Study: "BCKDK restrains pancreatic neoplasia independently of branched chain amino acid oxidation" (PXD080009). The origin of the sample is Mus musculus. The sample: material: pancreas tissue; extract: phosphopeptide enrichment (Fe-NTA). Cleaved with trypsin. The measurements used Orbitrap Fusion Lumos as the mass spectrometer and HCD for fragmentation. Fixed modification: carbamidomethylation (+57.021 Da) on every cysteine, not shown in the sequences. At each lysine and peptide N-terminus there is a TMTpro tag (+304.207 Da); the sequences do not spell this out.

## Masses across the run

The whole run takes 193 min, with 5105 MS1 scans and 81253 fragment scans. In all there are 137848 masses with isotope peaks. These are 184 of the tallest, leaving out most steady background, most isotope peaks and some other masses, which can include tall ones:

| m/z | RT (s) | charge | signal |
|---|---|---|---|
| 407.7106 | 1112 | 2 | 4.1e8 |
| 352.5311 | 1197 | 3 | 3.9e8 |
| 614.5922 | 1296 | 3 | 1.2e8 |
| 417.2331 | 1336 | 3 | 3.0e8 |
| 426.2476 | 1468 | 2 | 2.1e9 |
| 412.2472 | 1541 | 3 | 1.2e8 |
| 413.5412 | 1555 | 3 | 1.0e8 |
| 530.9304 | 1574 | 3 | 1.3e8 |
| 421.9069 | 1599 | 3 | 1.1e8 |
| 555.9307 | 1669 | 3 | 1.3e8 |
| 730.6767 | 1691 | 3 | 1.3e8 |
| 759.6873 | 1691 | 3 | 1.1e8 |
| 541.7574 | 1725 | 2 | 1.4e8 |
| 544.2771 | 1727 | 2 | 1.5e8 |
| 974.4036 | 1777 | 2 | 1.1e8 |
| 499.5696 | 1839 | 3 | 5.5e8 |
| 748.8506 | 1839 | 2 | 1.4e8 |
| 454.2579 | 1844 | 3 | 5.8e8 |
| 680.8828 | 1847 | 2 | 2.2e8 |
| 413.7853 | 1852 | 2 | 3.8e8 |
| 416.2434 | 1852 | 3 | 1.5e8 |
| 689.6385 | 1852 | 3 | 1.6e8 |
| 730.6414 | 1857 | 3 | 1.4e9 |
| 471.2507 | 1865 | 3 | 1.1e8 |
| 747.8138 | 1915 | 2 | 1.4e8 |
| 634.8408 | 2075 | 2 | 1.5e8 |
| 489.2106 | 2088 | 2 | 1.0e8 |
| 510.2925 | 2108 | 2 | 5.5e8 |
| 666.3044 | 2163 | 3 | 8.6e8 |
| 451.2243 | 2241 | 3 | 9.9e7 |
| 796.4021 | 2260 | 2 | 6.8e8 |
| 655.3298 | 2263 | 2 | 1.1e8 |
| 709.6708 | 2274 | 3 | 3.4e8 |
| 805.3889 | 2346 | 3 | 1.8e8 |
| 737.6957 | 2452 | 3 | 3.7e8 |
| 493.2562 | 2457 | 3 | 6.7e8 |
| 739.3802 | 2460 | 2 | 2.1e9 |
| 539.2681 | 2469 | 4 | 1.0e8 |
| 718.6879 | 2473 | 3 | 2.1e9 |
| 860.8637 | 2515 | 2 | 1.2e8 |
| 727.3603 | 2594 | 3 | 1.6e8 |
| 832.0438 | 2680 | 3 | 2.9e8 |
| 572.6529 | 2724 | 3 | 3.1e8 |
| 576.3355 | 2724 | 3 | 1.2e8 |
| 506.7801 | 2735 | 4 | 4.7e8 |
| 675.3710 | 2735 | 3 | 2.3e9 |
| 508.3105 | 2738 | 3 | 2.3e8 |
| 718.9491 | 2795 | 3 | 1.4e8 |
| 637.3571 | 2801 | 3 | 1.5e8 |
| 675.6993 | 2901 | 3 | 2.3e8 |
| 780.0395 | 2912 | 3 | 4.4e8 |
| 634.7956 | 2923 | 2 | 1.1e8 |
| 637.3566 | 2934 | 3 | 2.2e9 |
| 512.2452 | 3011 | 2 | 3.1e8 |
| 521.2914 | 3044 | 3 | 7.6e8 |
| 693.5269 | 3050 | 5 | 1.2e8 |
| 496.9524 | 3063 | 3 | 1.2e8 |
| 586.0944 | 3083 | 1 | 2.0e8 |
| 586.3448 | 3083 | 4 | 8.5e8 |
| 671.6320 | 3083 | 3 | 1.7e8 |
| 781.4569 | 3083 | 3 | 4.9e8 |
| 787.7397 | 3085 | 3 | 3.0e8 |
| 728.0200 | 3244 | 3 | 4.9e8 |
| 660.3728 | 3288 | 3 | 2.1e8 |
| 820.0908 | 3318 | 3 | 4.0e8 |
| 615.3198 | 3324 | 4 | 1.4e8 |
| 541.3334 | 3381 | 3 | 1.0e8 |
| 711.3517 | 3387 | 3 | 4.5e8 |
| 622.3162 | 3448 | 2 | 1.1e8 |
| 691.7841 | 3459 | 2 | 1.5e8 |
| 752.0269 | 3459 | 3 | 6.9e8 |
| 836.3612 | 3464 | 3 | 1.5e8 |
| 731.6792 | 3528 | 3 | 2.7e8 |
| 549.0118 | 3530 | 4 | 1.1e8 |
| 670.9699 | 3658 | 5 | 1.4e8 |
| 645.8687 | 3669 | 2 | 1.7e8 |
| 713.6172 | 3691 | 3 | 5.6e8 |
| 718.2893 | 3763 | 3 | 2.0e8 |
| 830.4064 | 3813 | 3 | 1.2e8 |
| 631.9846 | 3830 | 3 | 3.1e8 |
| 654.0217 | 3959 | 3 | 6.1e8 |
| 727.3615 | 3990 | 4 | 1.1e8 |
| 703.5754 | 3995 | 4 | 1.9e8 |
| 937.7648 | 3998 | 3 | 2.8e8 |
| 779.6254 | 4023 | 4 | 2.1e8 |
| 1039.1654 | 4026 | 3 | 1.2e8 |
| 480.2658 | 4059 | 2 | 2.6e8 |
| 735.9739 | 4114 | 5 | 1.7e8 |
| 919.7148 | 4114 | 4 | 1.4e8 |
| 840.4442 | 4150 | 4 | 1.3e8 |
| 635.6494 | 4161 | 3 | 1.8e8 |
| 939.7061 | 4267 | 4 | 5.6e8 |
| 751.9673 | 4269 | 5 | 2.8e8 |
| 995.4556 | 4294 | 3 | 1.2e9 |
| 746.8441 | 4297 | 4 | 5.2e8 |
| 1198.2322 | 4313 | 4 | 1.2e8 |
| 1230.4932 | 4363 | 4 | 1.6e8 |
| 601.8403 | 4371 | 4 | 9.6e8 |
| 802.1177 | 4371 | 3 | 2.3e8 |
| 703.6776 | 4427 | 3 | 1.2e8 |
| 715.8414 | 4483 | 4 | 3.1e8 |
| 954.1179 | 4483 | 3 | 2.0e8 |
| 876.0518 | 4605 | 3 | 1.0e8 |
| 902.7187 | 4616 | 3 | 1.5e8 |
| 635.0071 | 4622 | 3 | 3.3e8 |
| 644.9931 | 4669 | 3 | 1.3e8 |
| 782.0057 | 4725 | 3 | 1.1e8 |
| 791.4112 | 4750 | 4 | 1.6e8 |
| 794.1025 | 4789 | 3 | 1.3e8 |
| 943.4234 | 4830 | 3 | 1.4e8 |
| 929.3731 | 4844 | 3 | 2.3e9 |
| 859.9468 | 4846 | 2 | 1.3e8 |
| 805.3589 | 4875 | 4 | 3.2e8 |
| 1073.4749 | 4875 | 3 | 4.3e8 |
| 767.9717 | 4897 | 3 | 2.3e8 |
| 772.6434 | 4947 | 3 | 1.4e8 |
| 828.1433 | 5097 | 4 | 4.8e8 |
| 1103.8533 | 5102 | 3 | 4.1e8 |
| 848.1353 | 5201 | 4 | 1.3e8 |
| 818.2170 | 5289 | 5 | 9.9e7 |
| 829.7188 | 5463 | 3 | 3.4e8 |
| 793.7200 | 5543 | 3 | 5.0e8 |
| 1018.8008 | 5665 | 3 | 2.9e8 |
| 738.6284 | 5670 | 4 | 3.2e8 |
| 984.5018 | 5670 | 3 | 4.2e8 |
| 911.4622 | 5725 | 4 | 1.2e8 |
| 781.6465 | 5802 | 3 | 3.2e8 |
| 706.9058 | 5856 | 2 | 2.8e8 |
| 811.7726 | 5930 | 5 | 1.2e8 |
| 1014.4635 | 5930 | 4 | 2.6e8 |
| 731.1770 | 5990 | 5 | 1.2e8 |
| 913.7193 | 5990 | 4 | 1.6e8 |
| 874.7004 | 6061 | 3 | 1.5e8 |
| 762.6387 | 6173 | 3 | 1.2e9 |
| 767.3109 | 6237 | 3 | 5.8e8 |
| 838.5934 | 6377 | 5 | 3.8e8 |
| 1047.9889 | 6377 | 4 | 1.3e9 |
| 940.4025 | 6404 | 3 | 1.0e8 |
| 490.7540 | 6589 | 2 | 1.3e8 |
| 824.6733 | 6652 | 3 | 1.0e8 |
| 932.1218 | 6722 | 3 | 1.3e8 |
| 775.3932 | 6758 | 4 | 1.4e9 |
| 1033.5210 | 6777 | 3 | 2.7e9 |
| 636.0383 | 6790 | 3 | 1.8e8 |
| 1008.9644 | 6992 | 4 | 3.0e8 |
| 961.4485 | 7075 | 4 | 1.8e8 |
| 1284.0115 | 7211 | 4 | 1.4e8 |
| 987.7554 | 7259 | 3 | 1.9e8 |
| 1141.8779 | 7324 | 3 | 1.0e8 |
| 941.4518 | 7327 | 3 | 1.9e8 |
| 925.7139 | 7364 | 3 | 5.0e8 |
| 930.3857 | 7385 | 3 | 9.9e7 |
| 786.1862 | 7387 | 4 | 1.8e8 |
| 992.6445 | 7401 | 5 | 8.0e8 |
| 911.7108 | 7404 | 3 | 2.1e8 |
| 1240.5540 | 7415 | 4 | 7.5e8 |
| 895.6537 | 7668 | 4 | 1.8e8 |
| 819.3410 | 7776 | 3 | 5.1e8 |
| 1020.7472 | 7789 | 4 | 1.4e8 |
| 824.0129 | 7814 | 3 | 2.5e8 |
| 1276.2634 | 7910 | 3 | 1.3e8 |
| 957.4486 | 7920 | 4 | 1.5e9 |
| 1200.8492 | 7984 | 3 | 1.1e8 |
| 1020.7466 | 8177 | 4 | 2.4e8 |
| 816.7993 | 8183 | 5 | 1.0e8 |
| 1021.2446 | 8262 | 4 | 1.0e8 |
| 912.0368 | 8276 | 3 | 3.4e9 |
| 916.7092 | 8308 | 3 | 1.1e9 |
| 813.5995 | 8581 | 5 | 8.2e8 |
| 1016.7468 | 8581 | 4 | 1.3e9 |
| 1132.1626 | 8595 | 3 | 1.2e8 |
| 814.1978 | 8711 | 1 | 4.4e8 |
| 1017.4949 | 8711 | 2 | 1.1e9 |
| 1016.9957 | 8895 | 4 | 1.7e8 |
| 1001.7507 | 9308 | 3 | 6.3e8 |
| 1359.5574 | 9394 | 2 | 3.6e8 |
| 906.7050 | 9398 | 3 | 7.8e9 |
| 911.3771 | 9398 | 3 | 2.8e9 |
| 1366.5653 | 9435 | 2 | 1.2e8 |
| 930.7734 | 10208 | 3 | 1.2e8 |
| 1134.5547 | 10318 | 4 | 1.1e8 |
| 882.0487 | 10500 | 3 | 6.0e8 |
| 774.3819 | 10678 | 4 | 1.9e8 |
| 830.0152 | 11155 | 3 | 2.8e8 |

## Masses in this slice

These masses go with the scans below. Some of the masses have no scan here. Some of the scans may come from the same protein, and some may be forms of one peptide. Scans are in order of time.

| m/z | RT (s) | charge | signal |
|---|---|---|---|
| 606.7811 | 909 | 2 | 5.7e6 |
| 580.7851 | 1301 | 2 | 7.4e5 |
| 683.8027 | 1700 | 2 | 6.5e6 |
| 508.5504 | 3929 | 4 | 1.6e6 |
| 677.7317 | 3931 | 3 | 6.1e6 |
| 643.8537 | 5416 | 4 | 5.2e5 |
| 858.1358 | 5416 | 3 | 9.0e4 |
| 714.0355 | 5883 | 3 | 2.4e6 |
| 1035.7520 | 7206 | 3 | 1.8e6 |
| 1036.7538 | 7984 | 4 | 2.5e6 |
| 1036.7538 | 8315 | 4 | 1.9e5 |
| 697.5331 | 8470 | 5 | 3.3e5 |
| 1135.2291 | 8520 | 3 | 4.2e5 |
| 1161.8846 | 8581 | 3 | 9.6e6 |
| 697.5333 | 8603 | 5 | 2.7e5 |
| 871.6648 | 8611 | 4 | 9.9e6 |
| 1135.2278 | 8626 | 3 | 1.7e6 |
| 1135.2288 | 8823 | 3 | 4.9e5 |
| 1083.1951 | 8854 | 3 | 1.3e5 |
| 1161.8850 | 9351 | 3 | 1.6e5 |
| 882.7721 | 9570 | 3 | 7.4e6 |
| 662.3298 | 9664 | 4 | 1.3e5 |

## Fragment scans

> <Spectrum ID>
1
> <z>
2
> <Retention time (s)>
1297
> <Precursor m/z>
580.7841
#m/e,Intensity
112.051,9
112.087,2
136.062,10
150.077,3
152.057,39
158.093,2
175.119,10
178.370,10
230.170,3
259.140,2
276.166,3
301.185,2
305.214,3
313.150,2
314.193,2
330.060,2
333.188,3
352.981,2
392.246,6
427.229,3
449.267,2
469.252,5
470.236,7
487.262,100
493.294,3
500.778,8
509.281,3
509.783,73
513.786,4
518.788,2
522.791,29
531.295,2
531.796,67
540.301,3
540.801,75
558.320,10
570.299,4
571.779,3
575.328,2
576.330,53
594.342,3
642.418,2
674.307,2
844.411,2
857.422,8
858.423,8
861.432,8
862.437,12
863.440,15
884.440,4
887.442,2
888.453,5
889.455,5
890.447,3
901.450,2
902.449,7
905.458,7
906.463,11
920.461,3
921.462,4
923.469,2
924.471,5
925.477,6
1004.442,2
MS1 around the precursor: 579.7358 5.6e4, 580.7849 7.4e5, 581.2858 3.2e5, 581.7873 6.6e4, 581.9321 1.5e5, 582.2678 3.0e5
Peptide candidates:
#1 STT(ph)PGGTR 99%
Assignments: [(175.119, "y1"), (276.166, "y2"), (333.188, "y3"), (487.262, "y5"), (392.246, "b1"), (493.294, "b2"), (674.307, "b3"), (158.093, "y1-NH3"), (259.140, "y2-NH3"), (469.252, "y5-H2O"), (470.236, "y5-NH3"), (570.299, "y6-H3PO4"), (576.330, "b3-H3PO4"), (531.796, "p-H3PO4++"), (571.779, "p-H2O++"), (313.150, "internal PGGT"), (112.087, "immonium R-NH3"), (305.214, "cleaved tag")]

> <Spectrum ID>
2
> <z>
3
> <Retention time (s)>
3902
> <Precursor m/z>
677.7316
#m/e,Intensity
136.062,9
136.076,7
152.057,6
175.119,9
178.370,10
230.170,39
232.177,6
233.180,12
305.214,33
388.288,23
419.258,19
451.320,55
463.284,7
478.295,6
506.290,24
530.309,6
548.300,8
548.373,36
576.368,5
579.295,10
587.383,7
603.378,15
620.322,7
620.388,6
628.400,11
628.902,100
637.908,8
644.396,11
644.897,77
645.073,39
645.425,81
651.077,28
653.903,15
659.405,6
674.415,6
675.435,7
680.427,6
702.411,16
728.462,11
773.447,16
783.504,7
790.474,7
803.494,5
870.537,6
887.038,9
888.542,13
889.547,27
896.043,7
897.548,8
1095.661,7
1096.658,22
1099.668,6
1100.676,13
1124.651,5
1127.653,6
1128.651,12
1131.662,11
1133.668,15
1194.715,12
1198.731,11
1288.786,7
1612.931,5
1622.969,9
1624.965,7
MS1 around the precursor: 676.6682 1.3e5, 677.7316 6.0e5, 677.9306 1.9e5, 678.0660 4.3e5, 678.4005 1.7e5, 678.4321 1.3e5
Peptide candidates:
#1 NSPVAKT(ph)PPK 99%
Assignments: [(451.320, "y1"), (548.373, "y2"), (645.425, "y3"), (1612.931, "y9"), (419.258, "b1"), (506.290, "b2"), (702.411, "b4"), (773.447, "b5"), (603.378, "b6++"), (628.400, "y3-NH3"), (728.462, "y4-H3PO4"), (1288.786, "b7-H3PO4"), (644.897, "b7-H3PO4++"), (478.295, "a2"), (674.415, "a4"), (645.073, "p-H3PO4+++"), (305.214, "cleaved tag")]

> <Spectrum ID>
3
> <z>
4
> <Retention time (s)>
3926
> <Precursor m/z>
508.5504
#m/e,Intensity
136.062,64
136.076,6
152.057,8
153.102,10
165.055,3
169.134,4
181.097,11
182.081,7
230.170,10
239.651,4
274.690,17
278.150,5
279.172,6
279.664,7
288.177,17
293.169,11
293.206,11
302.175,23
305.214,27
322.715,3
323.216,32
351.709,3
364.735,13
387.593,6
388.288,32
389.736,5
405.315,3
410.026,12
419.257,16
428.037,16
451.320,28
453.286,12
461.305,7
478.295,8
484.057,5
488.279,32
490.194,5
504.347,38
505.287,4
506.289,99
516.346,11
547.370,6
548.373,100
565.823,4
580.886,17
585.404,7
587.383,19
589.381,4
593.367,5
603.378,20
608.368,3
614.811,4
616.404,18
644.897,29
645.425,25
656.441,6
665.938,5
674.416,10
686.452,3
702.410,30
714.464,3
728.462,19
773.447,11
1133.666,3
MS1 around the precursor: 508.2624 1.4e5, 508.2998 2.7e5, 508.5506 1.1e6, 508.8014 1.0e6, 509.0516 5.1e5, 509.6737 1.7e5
The same neutral mass as scan 2, in a different charge state and at about the same time. The peaks in common include that scan's b1, b2, b4, b5, b6++, y1, y2 and y3.
Peptide candidates:
#1 NSPVAKT(ph)PPK 99%
Assignments: [(451.320, "y1"), (548.373, "y2"), (274.690, "y2++"), (645.425, "y3"), (323.216, "y3++"), (419.257, "b1"), (506.289, "b2"), (702.410, "b4"), (773.447, "b5"), (603.378, "b6++"), (728.462, "y4-H3PO4"), (364.735, "y4-H3PO4++"), (580.886, "y5-H3PO4++"), (616.404, "y6-H3PO4++"), (665.938, "y7-H3PO4++"), (714.464, "y8-H3PO4++"), (488.279, "b2-H2O"), (644.897, "b7-H3PO4++"), (478.295, "a2"), (674.416, "a4"), (484.057, "p-H3PO4++++"), (504.347, "internal AK"), (305.214, "cleaved tag")]

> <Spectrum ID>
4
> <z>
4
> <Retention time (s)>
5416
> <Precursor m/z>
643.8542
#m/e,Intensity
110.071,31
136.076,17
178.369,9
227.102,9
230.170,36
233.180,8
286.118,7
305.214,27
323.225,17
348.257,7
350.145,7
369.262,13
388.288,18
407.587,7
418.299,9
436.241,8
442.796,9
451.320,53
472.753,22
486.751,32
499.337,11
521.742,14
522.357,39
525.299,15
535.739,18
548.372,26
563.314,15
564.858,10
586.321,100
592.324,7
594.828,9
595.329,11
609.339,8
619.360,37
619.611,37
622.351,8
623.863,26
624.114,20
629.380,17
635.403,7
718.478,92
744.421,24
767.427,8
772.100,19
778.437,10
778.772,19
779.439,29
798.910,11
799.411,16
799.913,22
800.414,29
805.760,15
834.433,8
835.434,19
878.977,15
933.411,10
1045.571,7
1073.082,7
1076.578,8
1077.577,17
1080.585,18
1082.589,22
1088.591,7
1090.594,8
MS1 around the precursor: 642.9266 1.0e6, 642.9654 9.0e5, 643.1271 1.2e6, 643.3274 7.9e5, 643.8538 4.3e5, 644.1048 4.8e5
Peptide candidates:
#1 KFLMECRNS(ph)PVAK 99%
Assignments: [(451.320, "y1"), (522.357, "y2"), (718.478, "y4"), (369.262, "b1++"), (442.796, "b2++"), (499.337, "b3++"), (564.858, "b4++"), (629.380, "b5++"), (525.299, "b7+++"), (563.314, "b8+++"), (609.339, "y8-H3PO4++"), (778.437, "b7-H2O++"), (878.977, "b9-H3PO4++"), (619.360, "p-H3PO4++++"), (305.214, "cleaved tag"), (619.611, "p-H3PO4++++ isotope")]

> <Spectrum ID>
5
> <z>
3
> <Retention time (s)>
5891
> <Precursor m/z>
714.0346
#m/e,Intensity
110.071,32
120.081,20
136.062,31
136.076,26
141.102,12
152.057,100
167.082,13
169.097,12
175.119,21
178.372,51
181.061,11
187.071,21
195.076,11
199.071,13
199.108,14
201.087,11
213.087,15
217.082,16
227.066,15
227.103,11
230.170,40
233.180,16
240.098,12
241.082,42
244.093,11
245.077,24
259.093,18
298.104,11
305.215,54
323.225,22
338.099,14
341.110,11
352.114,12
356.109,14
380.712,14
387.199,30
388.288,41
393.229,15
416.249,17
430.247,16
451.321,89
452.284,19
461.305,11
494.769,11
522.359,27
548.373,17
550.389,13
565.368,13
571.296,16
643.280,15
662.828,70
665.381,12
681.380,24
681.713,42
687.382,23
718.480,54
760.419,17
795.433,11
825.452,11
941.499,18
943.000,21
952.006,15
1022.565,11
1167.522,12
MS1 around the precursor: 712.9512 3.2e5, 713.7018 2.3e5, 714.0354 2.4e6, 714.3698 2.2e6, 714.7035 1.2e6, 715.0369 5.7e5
Compared with scan 4, the neutral mass is about 432.31 Da lighter. The peaks in common include scan 4's y1, y2 and y4.
Peptide candidates:
#1 FLMECRNS(ph)PVAK 99%
Assignments: [(451.321, "y1"), (522.359, "y2"), (718.480, "y4"), (452.284, "b1"), (565.368, "b2"), (825.452, "b4"), (571.296, "b6++"), (662.828, "b8-H3PO4++"), (681.380, "p-H3PO4+++"), (120.081, "immonium F"), (305.215, "cleaved tag"), (681.713, "p-H3PO4+++ isotope")]

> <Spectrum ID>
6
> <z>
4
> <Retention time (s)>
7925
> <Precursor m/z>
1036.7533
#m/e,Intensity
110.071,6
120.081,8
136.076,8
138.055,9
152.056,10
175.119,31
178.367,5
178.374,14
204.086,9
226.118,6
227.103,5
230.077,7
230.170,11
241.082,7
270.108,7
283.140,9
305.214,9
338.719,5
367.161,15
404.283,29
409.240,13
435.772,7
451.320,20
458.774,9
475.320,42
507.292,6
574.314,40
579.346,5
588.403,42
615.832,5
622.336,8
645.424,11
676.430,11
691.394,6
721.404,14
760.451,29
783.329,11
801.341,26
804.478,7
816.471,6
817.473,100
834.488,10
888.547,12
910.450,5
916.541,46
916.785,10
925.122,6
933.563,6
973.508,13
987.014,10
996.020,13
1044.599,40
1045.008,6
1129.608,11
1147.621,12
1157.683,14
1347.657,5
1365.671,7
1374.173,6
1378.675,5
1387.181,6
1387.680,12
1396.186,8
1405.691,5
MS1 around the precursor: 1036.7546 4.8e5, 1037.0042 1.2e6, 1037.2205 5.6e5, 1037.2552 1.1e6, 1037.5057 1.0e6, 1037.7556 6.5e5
Peptide candidates:
#1 VALGDGVQLPPGDYSTT(ph)PGGTLFSTT(ph)PGGTRIIYDR 50%
#2 VALGDGVQLPPGDYS(ph)TTPGGTLFSTT(ph)PGGTRIIYDR 15%
#3 VALGDGVQLPPGDY(ph)STTPGGTLFSTT(ph)PGGTRIIYDR 5%
#4 VALGDGVQLPPGDYST(ph)TPGGTLFSTT(ph)PGGTRIIYDR 5%
Positional isomers that this scan does not fully resolve.
Assignments for the first candidate: [(175.119, "y1"), (1147.621, "y10"), (574.314, "y10++"), (1045.008, "y19++"), (404.283, "b1"), (475.320, "b2"), (588.403, "b3"), (645.424, "b4"), (760.451, "b5"), (817.473, "b6"), (916.541, "b7"), (1044.599, "b8"), (1157.683, "b9"), (409.240, "y6-H2O++"), (1129.608, "y10-H2O"), (615.832, "y11-H3PO4++"), (996.020, "y19-H3PO4++"), (888.547, "a7"), (230.077, "internal GDG"), (270.108, "internal PGD"), (367.161, "internal PPGD"), (120.081, "immonium F"), (136.076, "immonium Y"), (305.214, "cleaved tag")]

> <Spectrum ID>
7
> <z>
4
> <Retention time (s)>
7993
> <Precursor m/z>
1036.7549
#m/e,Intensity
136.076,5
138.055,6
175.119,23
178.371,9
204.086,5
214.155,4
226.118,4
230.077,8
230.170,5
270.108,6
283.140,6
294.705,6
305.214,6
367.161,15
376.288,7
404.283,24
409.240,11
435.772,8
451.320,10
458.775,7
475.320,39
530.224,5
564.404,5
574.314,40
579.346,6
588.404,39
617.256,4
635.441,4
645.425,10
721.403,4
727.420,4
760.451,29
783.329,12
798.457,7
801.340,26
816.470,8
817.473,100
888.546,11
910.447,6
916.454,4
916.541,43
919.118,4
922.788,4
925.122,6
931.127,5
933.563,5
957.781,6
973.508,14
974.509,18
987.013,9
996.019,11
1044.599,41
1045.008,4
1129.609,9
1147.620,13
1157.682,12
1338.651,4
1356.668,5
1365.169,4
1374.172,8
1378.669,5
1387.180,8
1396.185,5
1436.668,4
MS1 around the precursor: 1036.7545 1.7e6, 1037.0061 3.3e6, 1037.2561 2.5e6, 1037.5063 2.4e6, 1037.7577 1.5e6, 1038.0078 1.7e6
Peptide candidates:
#1 VALGDGVQLPPGDYSTT(ph)PGGTLFSTT(ph)PGGTRIIYDR 25%
#2 VALGDGVQLPPGDYSTT(ph)PGGTLFS(ph)TTPGGTRIIYDR 15%
#3 VALGDGVQLPPGDYS(ph)TTPGGTLFSTT(ph)PGGTRIIYDR 10%
#4 VALGDGVQLPPGDYSTT(ph)PGGT(ph)LFSTTPGGTRIIYDR 10%
Positional isomers that this scan does not fully resolve.
Assignments for the first candidate: [(175.119, "y1"), (1147.620, "y10"), (574.314, "y10++"), (1045.008, "y19++"), (404.283, "b1"), (475.320, "b2"), (588.404, "b3"), (645.425, "b4"), (760.451, "b5"), (817.473, "b6"), (916.541, "b7"), (1044.599, "b8"), (1157.682, "b9"), (409.240, "y6-H2O++"), (1129.609, "y10-H2O"), (996.019, "y19-H3PO4++"), (376.288, "a1"), (888.546, "a7"), (230.077, "internal GDG"), (270.108, "internal PGD"), (367.161, "internal PPGD"), (530.224, "internal PPGDY"), (617.256, "internal PPGDYS"), (136.076, "immonium Y"), (305.214, "cleaved tag")]

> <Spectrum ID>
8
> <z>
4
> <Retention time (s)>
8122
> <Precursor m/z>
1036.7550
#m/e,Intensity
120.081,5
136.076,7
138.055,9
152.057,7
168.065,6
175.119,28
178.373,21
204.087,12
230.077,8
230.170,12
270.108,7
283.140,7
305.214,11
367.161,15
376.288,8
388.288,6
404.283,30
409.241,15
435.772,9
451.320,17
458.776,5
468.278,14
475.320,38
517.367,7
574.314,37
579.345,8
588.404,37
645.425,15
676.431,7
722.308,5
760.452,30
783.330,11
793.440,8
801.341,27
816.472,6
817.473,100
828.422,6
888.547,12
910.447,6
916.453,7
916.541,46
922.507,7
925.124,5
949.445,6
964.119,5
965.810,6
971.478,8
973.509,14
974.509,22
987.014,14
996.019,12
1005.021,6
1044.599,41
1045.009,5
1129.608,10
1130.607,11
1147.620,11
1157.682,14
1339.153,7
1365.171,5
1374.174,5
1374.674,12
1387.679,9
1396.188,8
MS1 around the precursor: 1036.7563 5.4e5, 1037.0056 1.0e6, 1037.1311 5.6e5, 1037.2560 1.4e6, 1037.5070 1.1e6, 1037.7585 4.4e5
Peptide candidates:
#1 VALGDGVQLPPGDYSTT(ph)PGGTLFSTT(ph)PGGTRIIYDR 20%
#2 VALGDGVQLPPGDYSTT(ph)PGGTLFS(ph)TTPGGTRIIYDR 15%
#3 VALGDGVQLPPGDYSTT(ph)PGGT(ph)LFSTTPGGTRIIYDR 10%
#4 VALGDGVQLPPGDYS(ph)TTPGGTLFSTT(ph)PGGTRIIYDR 5%
Positional isomers that this scan does not fully resolve.
Assignments for the first candidate: [(175.119, "y1"), (1147.620, "y10"), (574.314, "y10++"), (1045.009, "y19++"), (404.283, "b1"), (475.320, "b2"), (588.404, "b3"), (645.425, "b4"), (760.452, "b5"), (817.473, "b6"), (916.541, "b7"), (1044.599, "b8"), (1157.682, "b9"), (409.241, "y6-H2O++"), (1129.608, "y10-H2O"), (996.019, "y19-H3PO4++"), (376.288, "a1"), (888.547, "a7"), (230.077, "internal GDG"), (270.108, "internal PGD"), (367.161, "internal PPGD"), (120.081, "immonium F"), (136.076, "immonium Y"), (305.214, "cleaved tag"), (1130.607, "y10-H2O isotope")]

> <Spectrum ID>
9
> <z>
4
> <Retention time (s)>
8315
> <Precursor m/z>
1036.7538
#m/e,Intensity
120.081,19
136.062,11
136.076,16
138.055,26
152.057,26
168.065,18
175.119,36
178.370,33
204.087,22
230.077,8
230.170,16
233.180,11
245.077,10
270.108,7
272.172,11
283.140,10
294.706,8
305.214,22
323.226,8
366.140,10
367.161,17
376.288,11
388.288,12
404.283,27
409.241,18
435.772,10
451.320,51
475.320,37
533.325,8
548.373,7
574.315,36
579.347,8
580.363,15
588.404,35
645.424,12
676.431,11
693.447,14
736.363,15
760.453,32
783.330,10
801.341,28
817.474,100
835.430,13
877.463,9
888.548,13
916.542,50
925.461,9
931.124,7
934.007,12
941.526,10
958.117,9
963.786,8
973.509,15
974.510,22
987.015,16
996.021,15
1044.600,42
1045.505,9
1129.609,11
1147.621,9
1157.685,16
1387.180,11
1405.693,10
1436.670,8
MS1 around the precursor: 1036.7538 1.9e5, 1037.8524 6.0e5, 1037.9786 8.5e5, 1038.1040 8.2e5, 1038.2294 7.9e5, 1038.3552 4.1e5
Peptide candidates:
#1 VALGDGVQLPPGDYSTT(ph)PGGTLFSTT(ph)PGGTRIIYDR 20%
#2 VALGDGVQLPPGDYSTT(ph)PGGTLFS(ph)TTPGGTRIIYDR 15%
#3 VALGDGVQLPPGDYS(ph)TTPGGTLFSTT(ph)PGGTRIIYDR 10%
#4 VALGDGVQLPPGDYSTT(ph)PGGT(ph)LFSTTPGGTRIIYDR 5%
Positional isomers that this scan does not fully resolve.
Assignments for the first candidate: [(175.119, "y1"), (1147.621, "y10"), (574.315, "y10++"), (404.283, "b1"), (475.320, "b2"), (588.404, "b3"), (645.424, "b4"), (760.453, "b5"), (817.474, "b6"), (916.542, "b7"), (1044.600, "b8"), (1157.685, "b9"), (409.241, "y6-H2O++"), (1129.609, "y10-H2O"), (996.021, "y19-H3PO4++"), (376.288, "a1"), (888.548, "a7"), (230.077, "internal GDG"), (270.108, "internal PGD"), (367.161, "internal PPGD"), (120.081, "immonium F"), (136.076, "immonium Y"), (305.214, "cleaved tag")]

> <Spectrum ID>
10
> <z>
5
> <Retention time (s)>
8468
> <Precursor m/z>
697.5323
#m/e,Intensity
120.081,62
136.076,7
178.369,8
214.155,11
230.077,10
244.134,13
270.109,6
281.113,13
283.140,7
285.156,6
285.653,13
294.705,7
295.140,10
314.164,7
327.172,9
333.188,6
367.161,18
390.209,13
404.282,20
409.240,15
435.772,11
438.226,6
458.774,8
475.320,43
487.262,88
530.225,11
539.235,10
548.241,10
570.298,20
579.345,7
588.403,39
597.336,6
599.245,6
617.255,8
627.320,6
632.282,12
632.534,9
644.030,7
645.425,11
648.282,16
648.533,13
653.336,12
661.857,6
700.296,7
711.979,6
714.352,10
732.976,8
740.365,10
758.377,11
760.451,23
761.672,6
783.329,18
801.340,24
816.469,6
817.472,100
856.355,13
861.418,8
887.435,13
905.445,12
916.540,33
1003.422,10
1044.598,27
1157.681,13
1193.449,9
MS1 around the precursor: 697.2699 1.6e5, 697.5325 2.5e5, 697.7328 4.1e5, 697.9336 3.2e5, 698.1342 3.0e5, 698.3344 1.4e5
Peptide candidates:
#1 VALGDGVQLPPGDYSTT(ph)PGGTLFSTT(ph)PGGTR 50%
#2 VALGDGVQLPPGDYSTTPGGT(ph)LFSTT(ph)PGGTR 15%
#3 VALGDGVQLPPGDYS(ph)TTPGGTLFSTT(ph)PGGTR 15%
#4 VALGDGVQLPPGDYST(ph)TPGGTLFSTT(ph)PGGTR 10%
Positional isomers that this scan does not fully resolve.
Assignments for the first candidate: [(333.188, "y3"), (390.209, "y4"), (487.262, "y5"), (244.134, "y5++"), (856.355, "y8"), (1003.422, "y9"), (404.282, "b1"), (475.320, "b2"), (588.403, "b3"), (645.425, "b4"), (760.451, "b5"), (817.472, "b6"), (916.540, "b7"), (1044.598, "b8"), (1157.681, "b9"), (570.298, "y6-H3PO4"), (285.653, "y6-H3PO4++"), (758.377, "y8-H3PO4"), (905.445, "y9-H3PO4"), (230.077, "internal GDG"), (270.109, "internal PGD"), (285.156, "internal GVQ"), (367.161, "internal PPGD"), (530.225, "internal PPGDY"), (617.255, "internal PPGDYS"), (120.081, "immonium F"), (136.076, "immonium Y")]

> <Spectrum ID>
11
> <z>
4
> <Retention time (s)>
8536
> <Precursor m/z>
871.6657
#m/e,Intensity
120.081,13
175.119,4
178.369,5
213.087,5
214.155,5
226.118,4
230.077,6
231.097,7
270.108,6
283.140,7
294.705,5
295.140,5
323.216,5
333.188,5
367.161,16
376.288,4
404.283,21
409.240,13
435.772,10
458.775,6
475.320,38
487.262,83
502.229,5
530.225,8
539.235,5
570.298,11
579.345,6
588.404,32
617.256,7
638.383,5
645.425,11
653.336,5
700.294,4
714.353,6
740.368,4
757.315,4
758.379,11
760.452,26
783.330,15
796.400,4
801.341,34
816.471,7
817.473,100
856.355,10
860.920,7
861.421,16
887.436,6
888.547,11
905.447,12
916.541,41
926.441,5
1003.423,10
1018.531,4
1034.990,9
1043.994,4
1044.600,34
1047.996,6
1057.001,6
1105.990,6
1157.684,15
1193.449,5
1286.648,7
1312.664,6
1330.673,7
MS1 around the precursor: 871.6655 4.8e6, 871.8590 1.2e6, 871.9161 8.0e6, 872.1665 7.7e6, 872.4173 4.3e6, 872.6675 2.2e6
Relative to scan 1, this peptide measures about 2323.08 Da heavier. The peaks in common include scan 1's y1, y3 and y5.
Peptide candidates:
#1 VALGDGVQLPPGDYSTT(ph)PGGTLFSTT(ph)PGGTR 55%
#2 VALGDGVQLPPGDYS(ph)TTPGGTLFSTT(ph)PGGTR 15%
#3 VALGDGVQLPPGDYST(ph)TPGGTLFSTT(ph)PGGTR 10%
#4 VALGDGVQLPPGDY(ph)STTPGGTLFSTT(ph)PGGTR 5%
Positional isomers that this scan does not fully resolve.
Assignments for the first candidate: [(175.119, "y1"), (333.188, "y3"), (487.262, "y5"), (856.355, "y8"), (1003.423, "y9"), (404.283, "b1"), (475.320, "b2"), (588.404, "b3"), (645.425, "b4"), (760.452, "b5"), (817.473, "b6"), (916.541, "b7"), (1044.600, "b8"), (1157.684, "b9"), (570.298, "y6-H3PO4"), (758.379, "y8-H3PO4"), (905.447, "y9-H3PO4"), (1018.531, "y10-H3PO4"), (1330.673, "y14-H3PO4"), (376.288, "a1"), (888.547, "a7"), (230.077, "internal GDG"), (270.108, "internal PGD"), (367.161, "internal PPGD"), (530.225, "internal PPGDY"), (617.256, "internal PPGDYS"), (120.081, "immonium F")]

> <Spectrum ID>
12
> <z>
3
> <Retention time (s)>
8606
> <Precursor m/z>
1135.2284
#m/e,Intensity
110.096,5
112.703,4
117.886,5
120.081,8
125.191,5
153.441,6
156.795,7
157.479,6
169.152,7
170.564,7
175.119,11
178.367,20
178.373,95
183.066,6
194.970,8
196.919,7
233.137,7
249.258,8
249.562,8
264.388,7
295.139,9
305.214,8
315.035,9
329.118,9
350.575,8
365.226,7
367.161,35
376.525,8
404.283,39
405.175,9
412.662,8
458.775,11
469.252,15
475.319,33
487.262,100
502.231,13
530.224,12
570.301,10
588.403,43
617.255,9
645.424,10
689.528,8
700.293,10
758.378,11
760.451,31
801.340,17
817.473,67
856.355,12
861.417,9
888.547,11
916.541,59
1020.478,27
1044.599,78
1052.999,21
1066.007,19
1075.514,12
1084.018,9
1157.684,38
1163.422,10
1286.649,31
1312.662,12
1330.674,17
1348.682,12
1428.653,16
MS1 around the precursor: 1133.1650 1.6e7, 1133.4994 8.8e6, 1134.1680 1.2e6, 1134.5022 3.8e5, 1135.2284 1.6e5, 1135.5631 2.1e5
Peptide candidates:
#1 VALGDGVQLPPGDYSTTPGGTLFSTT(ph)PGGTR 85%
Assignments: [(175.119, "y1"), (487.262, "y5"), (856.355, "y8"), (1428.653, "y14"), (404.283, "b1"), (475.319, "b2"), (588.403, "b3"), (645.424, "b4"), (760.451, "b5"), (817.473, "b6"), (916.541, "b7"), (1044.599, "b8"), (1157.684, "b9"), (469.252, "y5-H2O"), (570.301, "y6-H3PO4"), (758.378, "y8-H3PO4"), (1330.674, "y14-H3PO4"), (888.547, "a7"), (367.161, "internal PPGD"), (530.224, "internal PPGDY"), (617.255, "internal PPGDYS"), (120.081, "immonium F"), (305.214, "cleaved tag")]

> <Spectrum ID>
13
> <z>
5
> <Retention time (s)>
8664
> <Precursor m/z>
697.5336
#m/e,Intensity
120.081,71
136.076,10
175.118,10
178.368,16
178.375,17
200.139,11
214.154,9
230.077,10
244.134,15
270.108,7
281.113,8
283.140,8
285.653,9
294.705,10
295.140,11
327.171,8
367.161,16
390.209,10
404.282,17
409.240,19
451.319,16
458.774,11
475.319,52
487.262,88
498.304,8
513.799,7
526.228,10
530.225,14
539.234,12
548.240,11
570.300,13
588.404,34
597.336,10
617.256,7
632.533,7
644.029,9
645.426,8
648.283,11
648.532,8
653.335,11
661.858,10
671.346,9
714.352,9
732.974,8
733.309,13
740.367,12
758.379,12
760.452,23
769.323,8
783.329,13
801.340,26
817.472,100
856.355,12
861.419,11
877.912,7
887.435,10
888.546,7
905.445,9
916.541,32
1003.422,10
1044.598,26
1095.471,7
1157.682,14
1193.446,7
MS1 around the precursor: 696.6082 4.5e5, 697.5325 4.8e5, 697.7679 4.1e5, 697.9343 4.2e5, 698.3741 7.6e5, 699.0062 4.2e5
Peptide candidates:
#1 VALGDGVQLPPGDYSTT(ph)PGGTLFSTT(ph)PGGTR 50%
#2 VALGDGVQLPPGDYSTTPGGT(ph)LFSTT(ph)PGGTR 20%
#3 VALGDGVQLPPGDYS(ph)TTPGGTLFSTT(ph)PGGTR 15%
#4 VALGDGVQLPPGDYST(ph)TPGGTLFSTT(ph)PGGTR 10%
Positional isomers that this scan does not fully resolve.
Assignments for the first candidate: [(175.118, "y1"), (390.209, "y4"), (487.262, "y5"), (244.134, "y5++"), (769.323, "y7"), (856.355, "y8"), (1003.422, "y9"), (404.282, "b1"), (475.319, "b2"), (588.404, "b3"), (645.426, "b4"), (760.452, "b5"), (817.472, "b6"), (916.541, "b7"), (1044.598, "b8"), (1157.682, "b9"), (570.300, "y6-H3PO4"), (285.653, "y6-H3PO4++"), (671.346, "y7-H3PO4"), (758.379, "y8-H3PO4"), (905.445, "y9-H3PO4"), (888.546, "a7"), (230.077, "internal GDG"), (270.108, "internal PGD"), (367.161, "internal PPGD"), (530.225, "internal PPGDY"), (617.256, "internal PPGDYS"), (120.081, "immonium F"), (136.076, "immonium Y")]

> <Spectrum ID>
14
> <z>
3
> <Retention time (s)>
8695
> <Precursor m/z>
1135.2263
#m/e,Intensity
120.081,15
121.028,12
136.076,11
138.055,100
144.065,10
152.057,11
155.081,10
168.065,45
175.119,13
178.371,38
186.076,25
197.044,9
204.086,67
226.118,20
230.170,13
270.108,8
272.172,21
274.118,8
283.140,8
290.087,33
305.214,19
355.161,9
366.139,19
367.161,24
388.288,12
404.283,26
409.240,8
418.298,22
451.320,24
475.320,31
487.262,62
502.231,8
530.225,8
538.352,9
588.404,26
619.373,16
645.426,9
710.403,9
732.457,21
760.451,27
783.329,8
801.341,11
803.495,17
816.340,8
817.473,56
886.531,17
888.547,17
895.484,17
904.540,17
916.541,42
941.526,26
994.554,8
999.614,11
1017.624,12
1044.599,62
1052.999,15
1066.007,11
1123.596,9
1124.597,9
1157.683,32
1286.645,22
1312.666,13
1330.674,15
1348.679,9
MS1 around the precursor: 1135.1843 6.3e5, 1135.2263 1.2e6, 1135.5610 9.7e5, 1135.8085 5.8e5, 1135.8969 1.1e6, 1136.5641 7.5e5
Peptide candidates:
#1 VALGDGVQLPPGDYSTT(ph)PGGTLFSTTPGGTR 20%
#2 VALGDGVQLPPGDYSTTPGGTLFSTT(ph)PGGTR 20%
#3 VALGDGVQLPPGDYSTTPGGTLFS(ph)TTPGGTR 15%
#4 VALGDGVQLPPGDY(ph)STTPGGTLFSTTPGGTR 10%
Positional isomers that this scan does not fully resolve.
Assignments for the first candidate: [(175.119, "y1"), (487.262, "y5"), (1348.679, "y14"), (404.283, "b1"), (475.320, "b2"), (588.404, "b3"), (645.426, "b4"), (760.451, "b5"), (817.473, "b6"), (916.541, "b7"), (1044.599, "b8"), (1157.683, "b9"), (1330.674, "y14-H2O"), (732.457, "a5"), (888.547, "a7"), (270.108, "internal PGD"), (367.161, "internal PPGD"), (530.225, "internal PPGDY"), (120.081, "immonium F"), (136.076, "immonium Y"), (305.214, "cleaved tag")]

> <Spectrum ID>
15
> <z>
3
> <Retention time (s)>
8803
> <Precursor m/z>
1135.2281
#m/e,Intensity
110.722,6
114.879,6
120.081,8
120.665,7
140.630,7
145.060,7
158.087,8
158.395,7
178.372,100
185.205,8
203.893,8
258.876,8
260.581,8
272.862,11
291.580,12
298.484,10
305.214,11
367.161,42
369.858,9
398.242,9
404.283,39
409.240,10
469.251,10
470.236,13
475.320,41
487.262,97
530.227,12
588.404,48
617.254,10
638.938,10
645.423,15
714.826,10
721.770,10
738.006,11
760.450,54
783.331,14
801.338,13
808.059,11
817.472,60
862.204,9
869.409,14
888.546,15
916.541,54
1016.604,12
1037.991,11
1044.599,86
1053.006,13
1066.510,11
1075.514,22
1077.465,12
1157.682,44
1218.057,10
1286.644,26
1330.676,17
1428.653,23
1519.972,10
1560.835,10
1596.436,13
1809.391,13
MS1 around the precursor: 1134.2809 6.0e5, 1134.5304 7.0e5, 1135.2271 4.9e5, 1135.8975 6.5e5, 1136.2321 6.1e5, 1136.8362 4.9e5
Peptide candidates:
#1 VALGDGVQLPPGDYSTTPGGTLFS(ph)TTPGGTR 40%
#2 VALGDGVQLPPGDYSTTPGGTLFSTT(ph)PGGTR 30%
#3 VALGDGVQLPPGDYSTTPGGTLFST(ph)TPGGTR 15%
#4 VALGDGVQLPPGDYSTTPGGT(ph)LFSTTPGGTR 10%
Positional isomers that this scan does not fully resolve.
Assignments for the first candidate: [(487.262, "y5"), (1428.653, "y14"), (714.826, "y14++"), (404.283, "b1"), (475.320, "b2"), (588.404, "b3"), (645.423, "b4"), (760.450, "b5"), (817.472, "b6"), (916.541, "b7"), (1044.599, "b8"), (1157.682, "b9"), (469.251, "y5-H2O"), (470.236, "y5-NH3"), (1330.676, "y14-H3PO4"), (888.546, "a7"), (1016.604, "a8"), (367.161, "internal PPGD"), (398.242, "internal GVQL"), (530.227, "internal PPGDY"), (617.254, "internal PPGDYS"), (120.081, "immonium F"), (305.214, "cleaved tag")]

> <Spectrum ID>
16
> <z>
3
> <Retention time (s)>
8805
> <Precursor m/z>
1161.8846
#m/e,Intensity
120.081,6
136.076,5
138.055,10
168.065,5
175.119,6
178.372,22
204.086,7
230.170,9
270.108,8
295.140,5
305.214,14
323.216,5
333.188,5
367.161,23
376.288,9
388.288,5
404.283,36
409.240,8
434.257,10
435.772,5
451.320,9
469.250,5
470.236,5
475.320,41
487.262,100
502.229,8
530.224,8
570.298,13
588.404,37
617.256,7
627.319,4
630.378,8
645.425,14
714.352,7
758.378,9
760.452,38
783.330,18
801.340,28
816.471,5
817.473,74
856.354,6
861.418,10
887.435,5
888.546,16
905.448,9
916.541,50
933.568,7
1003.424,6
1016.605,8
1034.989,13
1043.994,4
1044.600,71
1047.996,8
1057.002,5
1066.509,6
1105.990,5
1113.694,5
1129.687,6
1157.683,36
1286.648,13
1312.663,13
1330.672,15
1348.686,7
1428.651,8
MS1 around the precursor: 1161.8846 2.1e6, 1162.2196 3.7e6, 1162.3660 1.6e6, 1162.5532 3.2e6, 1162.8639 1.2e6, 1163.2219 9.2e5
Peptide candidates:
#1 VALGDGVQLPPGDYSTT(ph)PGGTLFSTT(ph)PGGTR 45%
#2 VALGDGVQLPPGDY(ph)STTPGGTLFSTT(ph)PGGTR 20%
#3 VALGDGVQLPPGDYS(ph)TTPGGTLFSTT(ph)PGGTR 20%
#4 VALGDGVQLPPGDYST(ph)TPGGTLFSTT(ph)PGGTR 10%
Positional isomers that this scan does not fully resolve.
Assignments for the first candidate: [(175.119, "y1"), (333.188, "y3"), (487.262, "y5"), (856.354, "y8"), (1003.424, "y9"), (1428.651, "y14"), (404.283, "b1"), (475.320, "b2"), (588.404, "b3"), (645.425, "b4"), (760.452, "b5"), (817.473, "b6"), (916.541, "b7"), (1044.600, "b8"), (1157.683, "b9"), (469.250, "y5-H2O"), (470.236, "y5-NH3"), (570.298, "y6-H3PO4"), (758.378, "y8-H3PO4"), (905.448, "y9-H3PO4"), (1330.672, "y14-H3PO4"), (376.288, "a1"), (888.546, "a7"), (1016.605, "a8"), (1129.687, "a9"), (270.108, "internal PGD"), (367.161, "internal PPGD"), (530.224, "internal PPGDY"), (617.256, "internal PPGDYS"), (120.081, "immonium F"), (136.076, "immonium Y"), (305.214, "cleaved tag")]

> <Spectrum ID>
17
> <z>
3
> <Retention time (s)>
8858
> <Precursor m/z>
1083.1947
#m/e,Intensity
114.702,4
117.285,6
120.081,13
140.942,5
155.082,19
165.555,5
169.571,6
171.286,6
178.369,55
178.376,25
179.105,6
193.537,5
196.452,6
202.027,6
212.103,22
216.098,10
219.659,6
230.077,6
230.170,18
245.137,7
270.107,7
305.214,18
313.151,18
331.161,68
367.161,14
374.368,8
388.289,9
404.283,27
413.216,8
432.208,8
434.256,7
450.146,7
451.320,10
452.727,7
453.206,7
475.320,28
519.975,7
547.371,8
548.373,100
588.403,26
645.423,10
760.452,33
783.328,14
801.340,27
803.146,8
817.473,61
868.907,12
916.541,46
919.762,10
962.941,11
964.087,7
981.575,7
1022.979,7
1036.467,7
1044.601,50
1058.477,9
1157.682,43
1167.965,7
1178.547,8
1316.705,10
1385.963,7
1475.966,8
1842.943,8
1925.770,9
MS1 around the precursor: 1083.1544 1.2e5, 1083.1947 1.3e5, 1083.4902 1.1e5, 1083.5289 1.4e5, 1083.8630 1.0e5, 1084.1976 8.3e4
Peptide candidates:
#1 VALGDGVQLPPGDYSTT(ph)PGGTLFSTTPGGT 45%
#2 VALGDGVQLPPGDYS(ph)TTPGGTLFSTTPGGT 15%
#3 VALGDGVQLPPGDYSTTPGGTLFS(ph)TTPGGT 10%
#4 VALGDGVQLPPGDYST(ph)TPGGTLFSTTPGGT 5%
Positional isomers that this scan does not fully resolve.
Assignments for the first candidate: [(331.161, "y4"), (432.208, "y5"), (404.283, "b1"), (475.320, "b2"), (588.403, "b3"), (645.423, "b4"), (760.452, "b5"), (817.473, "b6"), (916.541, "b7"), (1044.601, "b8"), (1157.682, "b9"), (216.098, "y3-H2O"), (313.151, "y4-H2O"), (155.082, "internal PG"), (212.103, "internal PGG"), (230.077, "internal GDG"), (270.107, "internal PGD"), (367.161, "internal PPGD"), (120.081, "immonium F"), (305.214, "cleaved tag")]

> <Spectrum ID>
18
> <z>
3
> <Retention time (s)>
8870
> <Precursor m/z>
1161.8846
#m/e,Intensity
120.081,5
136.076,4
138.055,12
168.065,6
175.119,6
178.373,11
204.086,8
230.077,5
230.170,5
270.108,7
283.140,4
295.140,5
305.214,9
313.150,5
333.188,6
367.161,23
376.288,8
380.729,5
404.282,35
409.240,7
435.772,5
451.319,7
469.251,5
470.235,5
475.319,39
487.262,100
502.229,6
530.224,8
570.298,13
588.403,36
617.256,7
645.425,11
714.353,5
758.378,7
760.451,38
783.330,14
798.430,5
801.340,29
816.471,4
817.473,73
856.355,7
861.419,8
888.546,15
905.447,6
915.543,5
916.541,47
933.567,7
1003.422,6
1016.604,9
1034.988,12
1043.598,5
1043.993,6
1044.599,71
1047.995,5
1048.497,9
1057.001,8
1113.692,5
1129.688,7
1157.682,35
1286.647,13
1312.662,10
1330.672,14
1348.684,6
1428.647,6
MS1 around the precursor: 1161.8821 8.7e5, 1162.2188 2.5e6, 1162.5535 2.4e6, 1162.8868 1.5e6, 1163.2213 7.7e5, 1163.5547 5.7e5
Peptide candidates:
#1 VALGDGVQLPPGDYSTT(ph)PGGTLFSTT(ph)PGGTR 45%
#2 VALGDGVQLPPGDY(ph)STTPGGTLFSTT(ph)PGGTR 20%
#3 VALGDGVQLPPGDYS(ph)TTPGGTLFSTT(ph)PGGTR 20%
#4 VALGDGVQLPPGDYST(ph)TPGGTLFSTT(ph)PGGTR 10%
Positional isomers that this scan does not fully resolve.
Assignments for the first candidate: [(175.119, "y1"), (333.188, "y3"), (487.262, "y5"), (856.355, "y8"), (1003.422, "y9"), (1428.647, "y14"), (404.282, "b1"), (475.319, "b2"), (588.403, "b3"), (645.425, "b4"), (760.451, "b5"), (817.473, "b6"), (916.541, "b7"), (1044.599, "b8"), (1157.682, "b9"), (469.251, "y5-H2O"), (470.235, "y5-NH3"), (570.298, "y6-H3PO4"), (758.378, "y8-H3PO4"), (905.447, "y9-H3PO4"), (1330.672, "y14-H3PO4"), (376.288, "a1"), (888.546, "a7"), (1016.604, "a8"), (1129.688, "a9"), (230.077, "internal GDG"), (270.108, "internal PGD"), (313.150, "internal PGGT"), (367.161, "internal PPGD"), (530.224, "internal PPGDY"), (617.256, "internal PPGDYS"), (120.081, "immonium F"), (136.076, "immonium Y"), (305.214, "cleaved tag")]

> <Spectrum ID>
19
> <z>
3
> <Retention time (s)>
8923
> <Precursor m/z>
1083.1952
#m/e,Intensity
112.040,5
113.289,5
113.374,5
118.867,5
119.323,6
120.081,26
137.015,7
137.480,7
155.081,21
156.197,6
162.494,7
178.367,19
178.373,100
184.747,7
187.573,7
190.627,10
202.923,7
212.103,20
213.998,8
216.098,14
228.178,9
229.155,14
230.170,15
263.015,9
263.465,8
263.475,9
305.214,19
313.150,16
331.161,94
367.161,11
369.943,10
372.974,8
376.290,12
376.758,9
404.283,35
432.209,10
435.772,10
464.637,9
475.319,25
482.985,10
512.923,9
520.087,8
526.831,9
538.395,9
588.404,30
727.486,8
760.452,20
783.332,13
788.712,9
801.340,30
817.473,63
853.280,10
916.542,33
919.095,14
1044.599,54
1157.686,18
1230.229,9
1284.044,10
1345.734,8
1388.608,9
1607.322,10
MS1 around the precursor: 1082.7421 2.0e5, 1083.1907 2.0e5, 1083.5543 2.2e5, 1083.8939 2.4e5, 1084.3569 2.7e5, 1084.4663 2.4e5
Peptide candidates:
#1 VALGDGVQLPPGDYSTT(ph)PGGTLFSTTPGGT 45%
#2 VALGDGVQLPPGDYS(ph)TTPGGTLFSTTPGGT 10%
#3 VALGDGVQLPPGDYSTTPGGTLFS(ph)TTPGGT 10%
#4 VALGDGVQLPPGDYST(ph)TPGGTLFSTTPGGT 5%
Positional isomers that this scan does not fully resolve.
Assignments for the first candidate: [(331.161, "y4"), (432.209, "y5"), (404.283, "b1"), (475.319, "b2"), (588.404, "b3"), (760.452, "b5"), (817.473, "b6"), (916.542, "b7"), (1044.599, "b8"), (1157.686, "b9"), (216.098, "y3-H2O"), (313.150, "y4-H2O"), (376.290, "a1"), (155.081, "internal PG"), (212.103, "internal PGG"), (367.161, "internal PPGD"), (120.081, "immonium F"), (305.214, "cleaved tag")]

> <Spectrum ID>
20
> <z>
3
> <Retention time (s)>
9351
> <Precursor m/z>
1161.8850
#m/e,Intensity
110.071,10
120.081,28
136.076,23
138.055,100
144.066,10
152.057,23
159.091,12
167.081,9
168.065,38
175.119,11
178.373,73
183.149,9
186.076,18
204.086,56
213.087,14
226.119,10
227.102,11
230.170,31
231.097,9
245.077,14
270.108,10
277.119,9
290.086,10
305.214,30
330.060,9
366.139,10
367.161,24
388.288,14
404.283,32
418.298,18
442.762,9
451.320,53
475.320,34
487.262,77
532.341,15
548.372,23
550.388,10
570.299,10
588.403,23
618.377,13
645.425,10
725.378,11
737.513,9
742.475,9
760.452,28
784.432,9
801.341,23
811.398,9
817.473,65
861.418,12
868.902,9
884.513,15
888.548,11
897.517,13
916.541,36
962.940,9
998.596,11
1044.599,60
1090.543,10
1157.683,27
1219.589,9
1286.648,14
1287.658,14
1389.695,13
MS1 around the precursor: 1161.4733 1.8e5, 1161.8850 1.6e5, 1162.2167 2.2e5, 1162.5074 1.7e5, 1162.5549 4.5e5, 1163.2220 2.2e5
Peptide candidates:
#1 VALGDGVQLPPGDYSTTPGGTLFS(ph)TT(ph)PGGTR 35%
#2 VALGDGVQLPPGDYSTTPGGTLFST(ph)T(ph)PGGTR 15%
#3 VALGDGVQLPPGDYSTT(ph)PGGTLFSTT(ph)PGGTR 10%
#4 VALGDGVQLPPGDYSTTPGGT(ph)LFSTT(ph)PGGTR 5%
Positional isomers that this scan does not fully resolve.
Assignments for the first candidate: [(175.119, "y1"), (487.262, "y5"), (404.283, "b1"), (475.320, "b2"), (588.403, "b3"), (645.425, "b4"), (760.452, "b5"), (817.473, "b6"), (916.541, "b7"), (1044.599, "b8"), (1157.683, "b9"), (570.299, "y6-H3PO4"), (888.548, "a7"), (270.108, "internal PGD"), (367.161, "internal PPGD"), (120.081, "immonium F"), (136.076, "immonium Y"), (305.214, "cleaved tag")]

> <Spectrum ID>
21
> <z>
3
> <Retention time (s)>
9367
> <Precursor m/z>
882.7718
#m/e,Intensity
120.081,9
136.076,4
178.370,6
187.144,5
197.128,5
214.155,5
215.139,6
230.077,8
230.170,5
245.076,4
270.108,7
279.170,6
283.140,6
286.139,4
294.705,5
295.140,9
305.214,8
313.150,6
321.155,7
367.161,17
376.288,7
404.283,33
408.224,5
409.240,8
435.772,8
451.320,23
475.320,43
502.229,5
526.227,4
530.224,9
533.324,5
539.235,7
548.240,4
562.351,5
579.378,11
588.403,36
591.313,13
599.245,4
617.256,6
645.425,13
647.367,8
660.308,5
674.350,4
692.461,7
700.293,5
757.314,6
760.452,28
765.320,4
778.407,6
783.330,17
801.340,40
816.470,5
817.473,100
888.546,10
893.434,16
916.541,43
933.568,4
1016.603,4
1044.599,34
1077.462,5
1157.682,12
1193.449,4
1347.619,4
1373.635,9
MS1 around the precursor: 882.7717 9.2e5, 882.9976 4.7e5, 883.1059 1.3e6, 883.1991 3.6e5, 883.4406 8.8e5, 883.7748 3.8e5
Against scan 12, this peptide measures about 757.37 Da lighter. Shared peaks include that scan's b2, b3, b4, b5, b6, b7, b8 and b9.
Peptide candidates:
#1 VALGDGVQLPPGDYSTT(ph)PGGTLF 70%
#2 VALGDGVQLPPGDYS(ph)TTPGGTLF 15%
#3 VALGDGVQLPPGDYST(ph)TPGGTLF 5%
Positional isomers that this scan does not fully resolve.
Assignments for the first candidate: [(279.170, "y2"), (591.313, "y6"), (404.283, "b1"), (475.320, "b2"), (588.403, "b3"), (645.425, "b4"), (760.452, "b5"), (817.473, "b6"), (916.541, "b7"), (1044.599, "b8"), (1157.682, "b9"), (674.350, "y7-H3PO4"), (376.288, "a1"), (888.546, "a7"), (1016.603, "a8"), (187.144, "internal TL-CO"), (197.128, "internal TL-H2O"), (215.139, "internal TL"), (230.077, "internal GDG"), (270.108, "internal PGD"), (286.139, "internal LGD"), (313.150, "internal PGGT"), (367.161, "internal PPGD"), (530.224, "internal PPGDY"), (617.256, "internal PPGDYS"), (120.081, "immonium F"), (136.076, "immonium Y"), (305.214, "cleaved tag")]

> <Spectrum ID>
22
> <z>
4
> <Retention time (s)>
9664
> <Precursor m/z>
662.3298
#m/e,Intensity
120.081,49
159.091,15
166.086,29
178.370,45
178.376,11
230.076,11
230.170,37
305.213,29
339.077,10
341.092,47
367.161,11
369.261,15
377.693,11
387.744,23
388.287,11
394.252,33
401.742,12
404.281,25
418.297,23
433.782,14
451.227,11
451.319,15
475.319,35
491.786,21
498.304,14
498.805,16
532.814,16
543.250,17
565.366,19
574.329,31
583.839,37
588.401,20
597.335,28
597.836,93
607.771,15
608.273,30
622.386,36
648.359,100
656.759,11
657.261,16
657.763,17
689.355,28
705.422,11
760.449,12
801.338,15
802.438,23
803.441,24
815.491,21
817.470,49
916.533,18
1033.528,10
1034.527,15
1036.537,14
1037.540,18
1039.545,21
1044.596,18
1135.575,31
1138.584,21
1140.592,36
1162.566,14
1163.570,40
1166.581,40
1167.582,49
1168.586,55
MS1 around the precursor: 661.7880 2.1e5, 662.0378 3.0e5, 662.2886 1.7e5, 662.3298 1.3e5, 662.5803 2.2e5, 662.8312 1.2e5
Peptide candidates:
#1 VALGDGVQLPPGDYSTT(ph)PGGTLF 40%
#2 VALGDGVQLPPGDY(ph)STTPGGTLF 25%
#3 VALGDGVQLPPGDYS(ph)TTPGGTLF 15%
#4 VALGDGVQLPPGDYST(ph)TPGGTLF 5%
Positional isomers that this scan does not fully resolve.
Assignments for the first candidate: [(166.086, "y1"), (404.281, "b1"), (475.319, "b2"), (588.401, "b3"), (760.449, "b5"), (817.470, "b6"), (916.533, "b7"), (1044.596, "b8"), (120.081, "immonium F"), (305.213, "cleaved tag")]

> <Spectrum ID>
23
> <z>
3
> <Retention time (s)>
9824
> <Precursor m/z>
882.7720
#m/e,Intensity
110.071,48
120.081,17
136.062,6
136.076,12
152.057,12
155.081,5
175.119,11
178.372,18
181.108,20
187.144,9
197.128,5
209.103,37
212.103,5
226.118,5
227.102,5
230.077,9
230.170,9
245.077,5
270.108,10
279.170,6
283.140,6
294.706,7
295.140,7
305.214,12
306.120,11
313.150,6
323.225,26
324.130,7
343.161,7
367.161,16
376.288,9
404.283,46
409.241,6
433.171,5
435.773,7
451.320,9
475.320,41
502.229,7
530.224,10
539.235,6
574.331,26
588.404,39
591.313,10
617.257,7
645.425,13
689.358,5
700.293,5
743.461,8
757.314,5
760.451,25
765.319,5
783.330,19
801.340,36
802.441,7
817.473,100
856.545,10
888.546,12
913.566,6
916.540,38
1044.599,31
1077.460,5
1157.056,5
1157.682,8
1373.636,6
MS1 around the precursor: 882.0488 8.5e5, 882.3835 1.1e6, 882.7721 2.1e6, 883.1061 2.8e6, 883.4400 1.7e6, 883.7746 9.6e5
Against scan 12, this peptide measures about 757.37 Da lighter. The peaks in common include that scan's b2, b3, b4, b5, b6, b7, b8 and b9.
Peptide candidates:
#1 VALGDGVQLPPGDYSTT(ph)PGGTLF 55%
#2 VALGDGVQLPPGDYS(ph)TTPGGTLF 25%
#3 VALGDGVQLPPGDYST(ph)TPGGTLF 10%
#4 VALGDGVQLPPGDY(ph)STTPGGTLF 5%
Positional isomers that this scan does not fully resolve.
Assignments for the first candidate: [(279.170, "y2"), (591.313, "y6"), (404.283, "b1"), (475.320, "b2"), (588.404, "b3"), (645.425, "b4"), (760.451, "b5"), (817.473, "b6"), (916.540, "b7"), (1044.599, "b8"), (1157.682, "b9"), (376.288, "a1"), (888.546, "a7"), (155.081, "internal PG"), (212.103, "internal PGG"), (230.077, "internal GDG"), (270.108, "internal PGD"), (313.150, "internal PGGT"), (343.161, "internal LGDG"), (367.161, "internal PPGD"), (433.171, "internal PGDY"), (530.224, "internal PPGDY"), (617.257, "internal PPGDYS"), (120.081, "immonium F"), (136.076, "immonium Y"), (305.214, "cleaved tag")]

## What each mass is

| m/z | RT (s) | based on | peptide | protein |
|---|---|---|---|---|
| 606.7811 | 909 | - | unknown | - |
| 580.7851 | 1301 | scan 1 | STT(ph)PGGTR | Eif4ebp1 (or a close relative) |
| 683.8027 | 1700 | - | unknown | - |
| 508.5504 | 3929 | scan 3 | NSPVAKT(ph)PPK | Eif4ebp1 |
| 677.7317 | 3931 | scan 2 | NSPVAKT(ph)PPK | Eif4ebp1 |
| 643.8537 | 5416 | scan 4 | KFLMECRNS(ph)PVAK | Eif4ebp1 |
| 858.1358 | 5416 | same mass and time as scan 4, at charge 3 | KFLMECRNS(ph)PVAK | Eif4ebp1 |
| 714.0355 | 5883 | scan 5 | FLMECRNS(ph)PVAK | Eif4ebp1 |
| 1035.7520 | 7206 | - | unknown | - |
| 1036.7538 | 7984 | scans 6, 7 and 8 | VALGDGVQLPPGDYSTT(ph)PGGTLFSTT(ph)PGGTRIIYDR (only a guess) | Eif4ebp1, if the peptide is right |
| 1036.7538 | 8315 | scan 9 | VALGDGVQLPPGDYSTT(ph)PGGTLFSTT(ph)PGGTRIIYDR (only a guess) | Eif4ebp1, if the peptide is right |
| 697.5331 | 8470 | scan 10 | VALGDGVQLPPGDYSTT(ph)PGGTLFSTT(ph)PGGTR (site uncertain) | Eif4ebp1 |
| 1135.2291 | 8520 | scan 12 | VALGDGVQLPPGDYSTTPGGTLFSTT(ph)PGGTR | Eif4ebp1 |
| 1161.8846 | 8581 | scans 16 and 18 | VALGDGVQLPPGDYSTT(ph)PGGTLFSTT(ph)PGGTR (site uncertain) | Eif4ebp1 |
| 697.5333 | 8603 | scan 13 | VALGDGVQLPPGDYSTT(ph)PGGTLFSTT(ph)PGGTR (site uncertain) | Eif4ebp1 |
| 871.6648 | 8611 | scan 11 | VALGDGVQLPPGDYSTT(ph)PGGTLFSTT(ph)PGGTR (site uncertain) | Eif4ebp1 |
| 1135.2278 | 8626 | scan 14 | VALGDGVQLPPGDYSTT(ph)PGGTLFSTTPGGTR (only a guess) | Eif4ebp1, if the peptide is right |
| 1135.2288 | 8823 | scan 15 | VALGDGVQLPPGDYSTTPGGTLFS(ph)TTPGGTR (site uncertain) | Eif4ebp1 |
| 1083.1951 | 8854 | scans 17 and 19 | VALGDGVQLPPGDYSTT(ph)PGGTLFSTTPGGT (only a guess) | Eif4ebp1, if the peptide is right |
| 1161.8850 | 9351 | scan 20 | VALGDGVQLPPGDYSTTPGGTLFS(ph)TT(ph)PGGTR (only a guess) | Eif4ebp1, if the peptide is right |
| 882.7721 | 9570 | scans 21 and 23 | VALGDGVQLPPGDYSTT(ph)PGGTLF (site uncertain) | Eif4ebp1 |
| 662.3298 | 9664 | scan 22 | VALGDGVQLPPGDYSTT(ph)PGGTLF (site uncertain) | Eif4ebp1 |

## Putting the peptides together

- Scans 1, 2, 3, 4, 5, 10, 11, 12, 13, 15, 16, 18, 21, 22 and 23: 6 peptides of Eukaryotic translation initiation factor 4E-binding protein 1 (Eif4ebp1, Q60876). These scans cover residues 20-50 and 56-72 of its 117 residues. 1 of the peptides could also come from a close relative. Scans 6, 7, 8, 9, 14, 17, 19 and 20 may belong here too.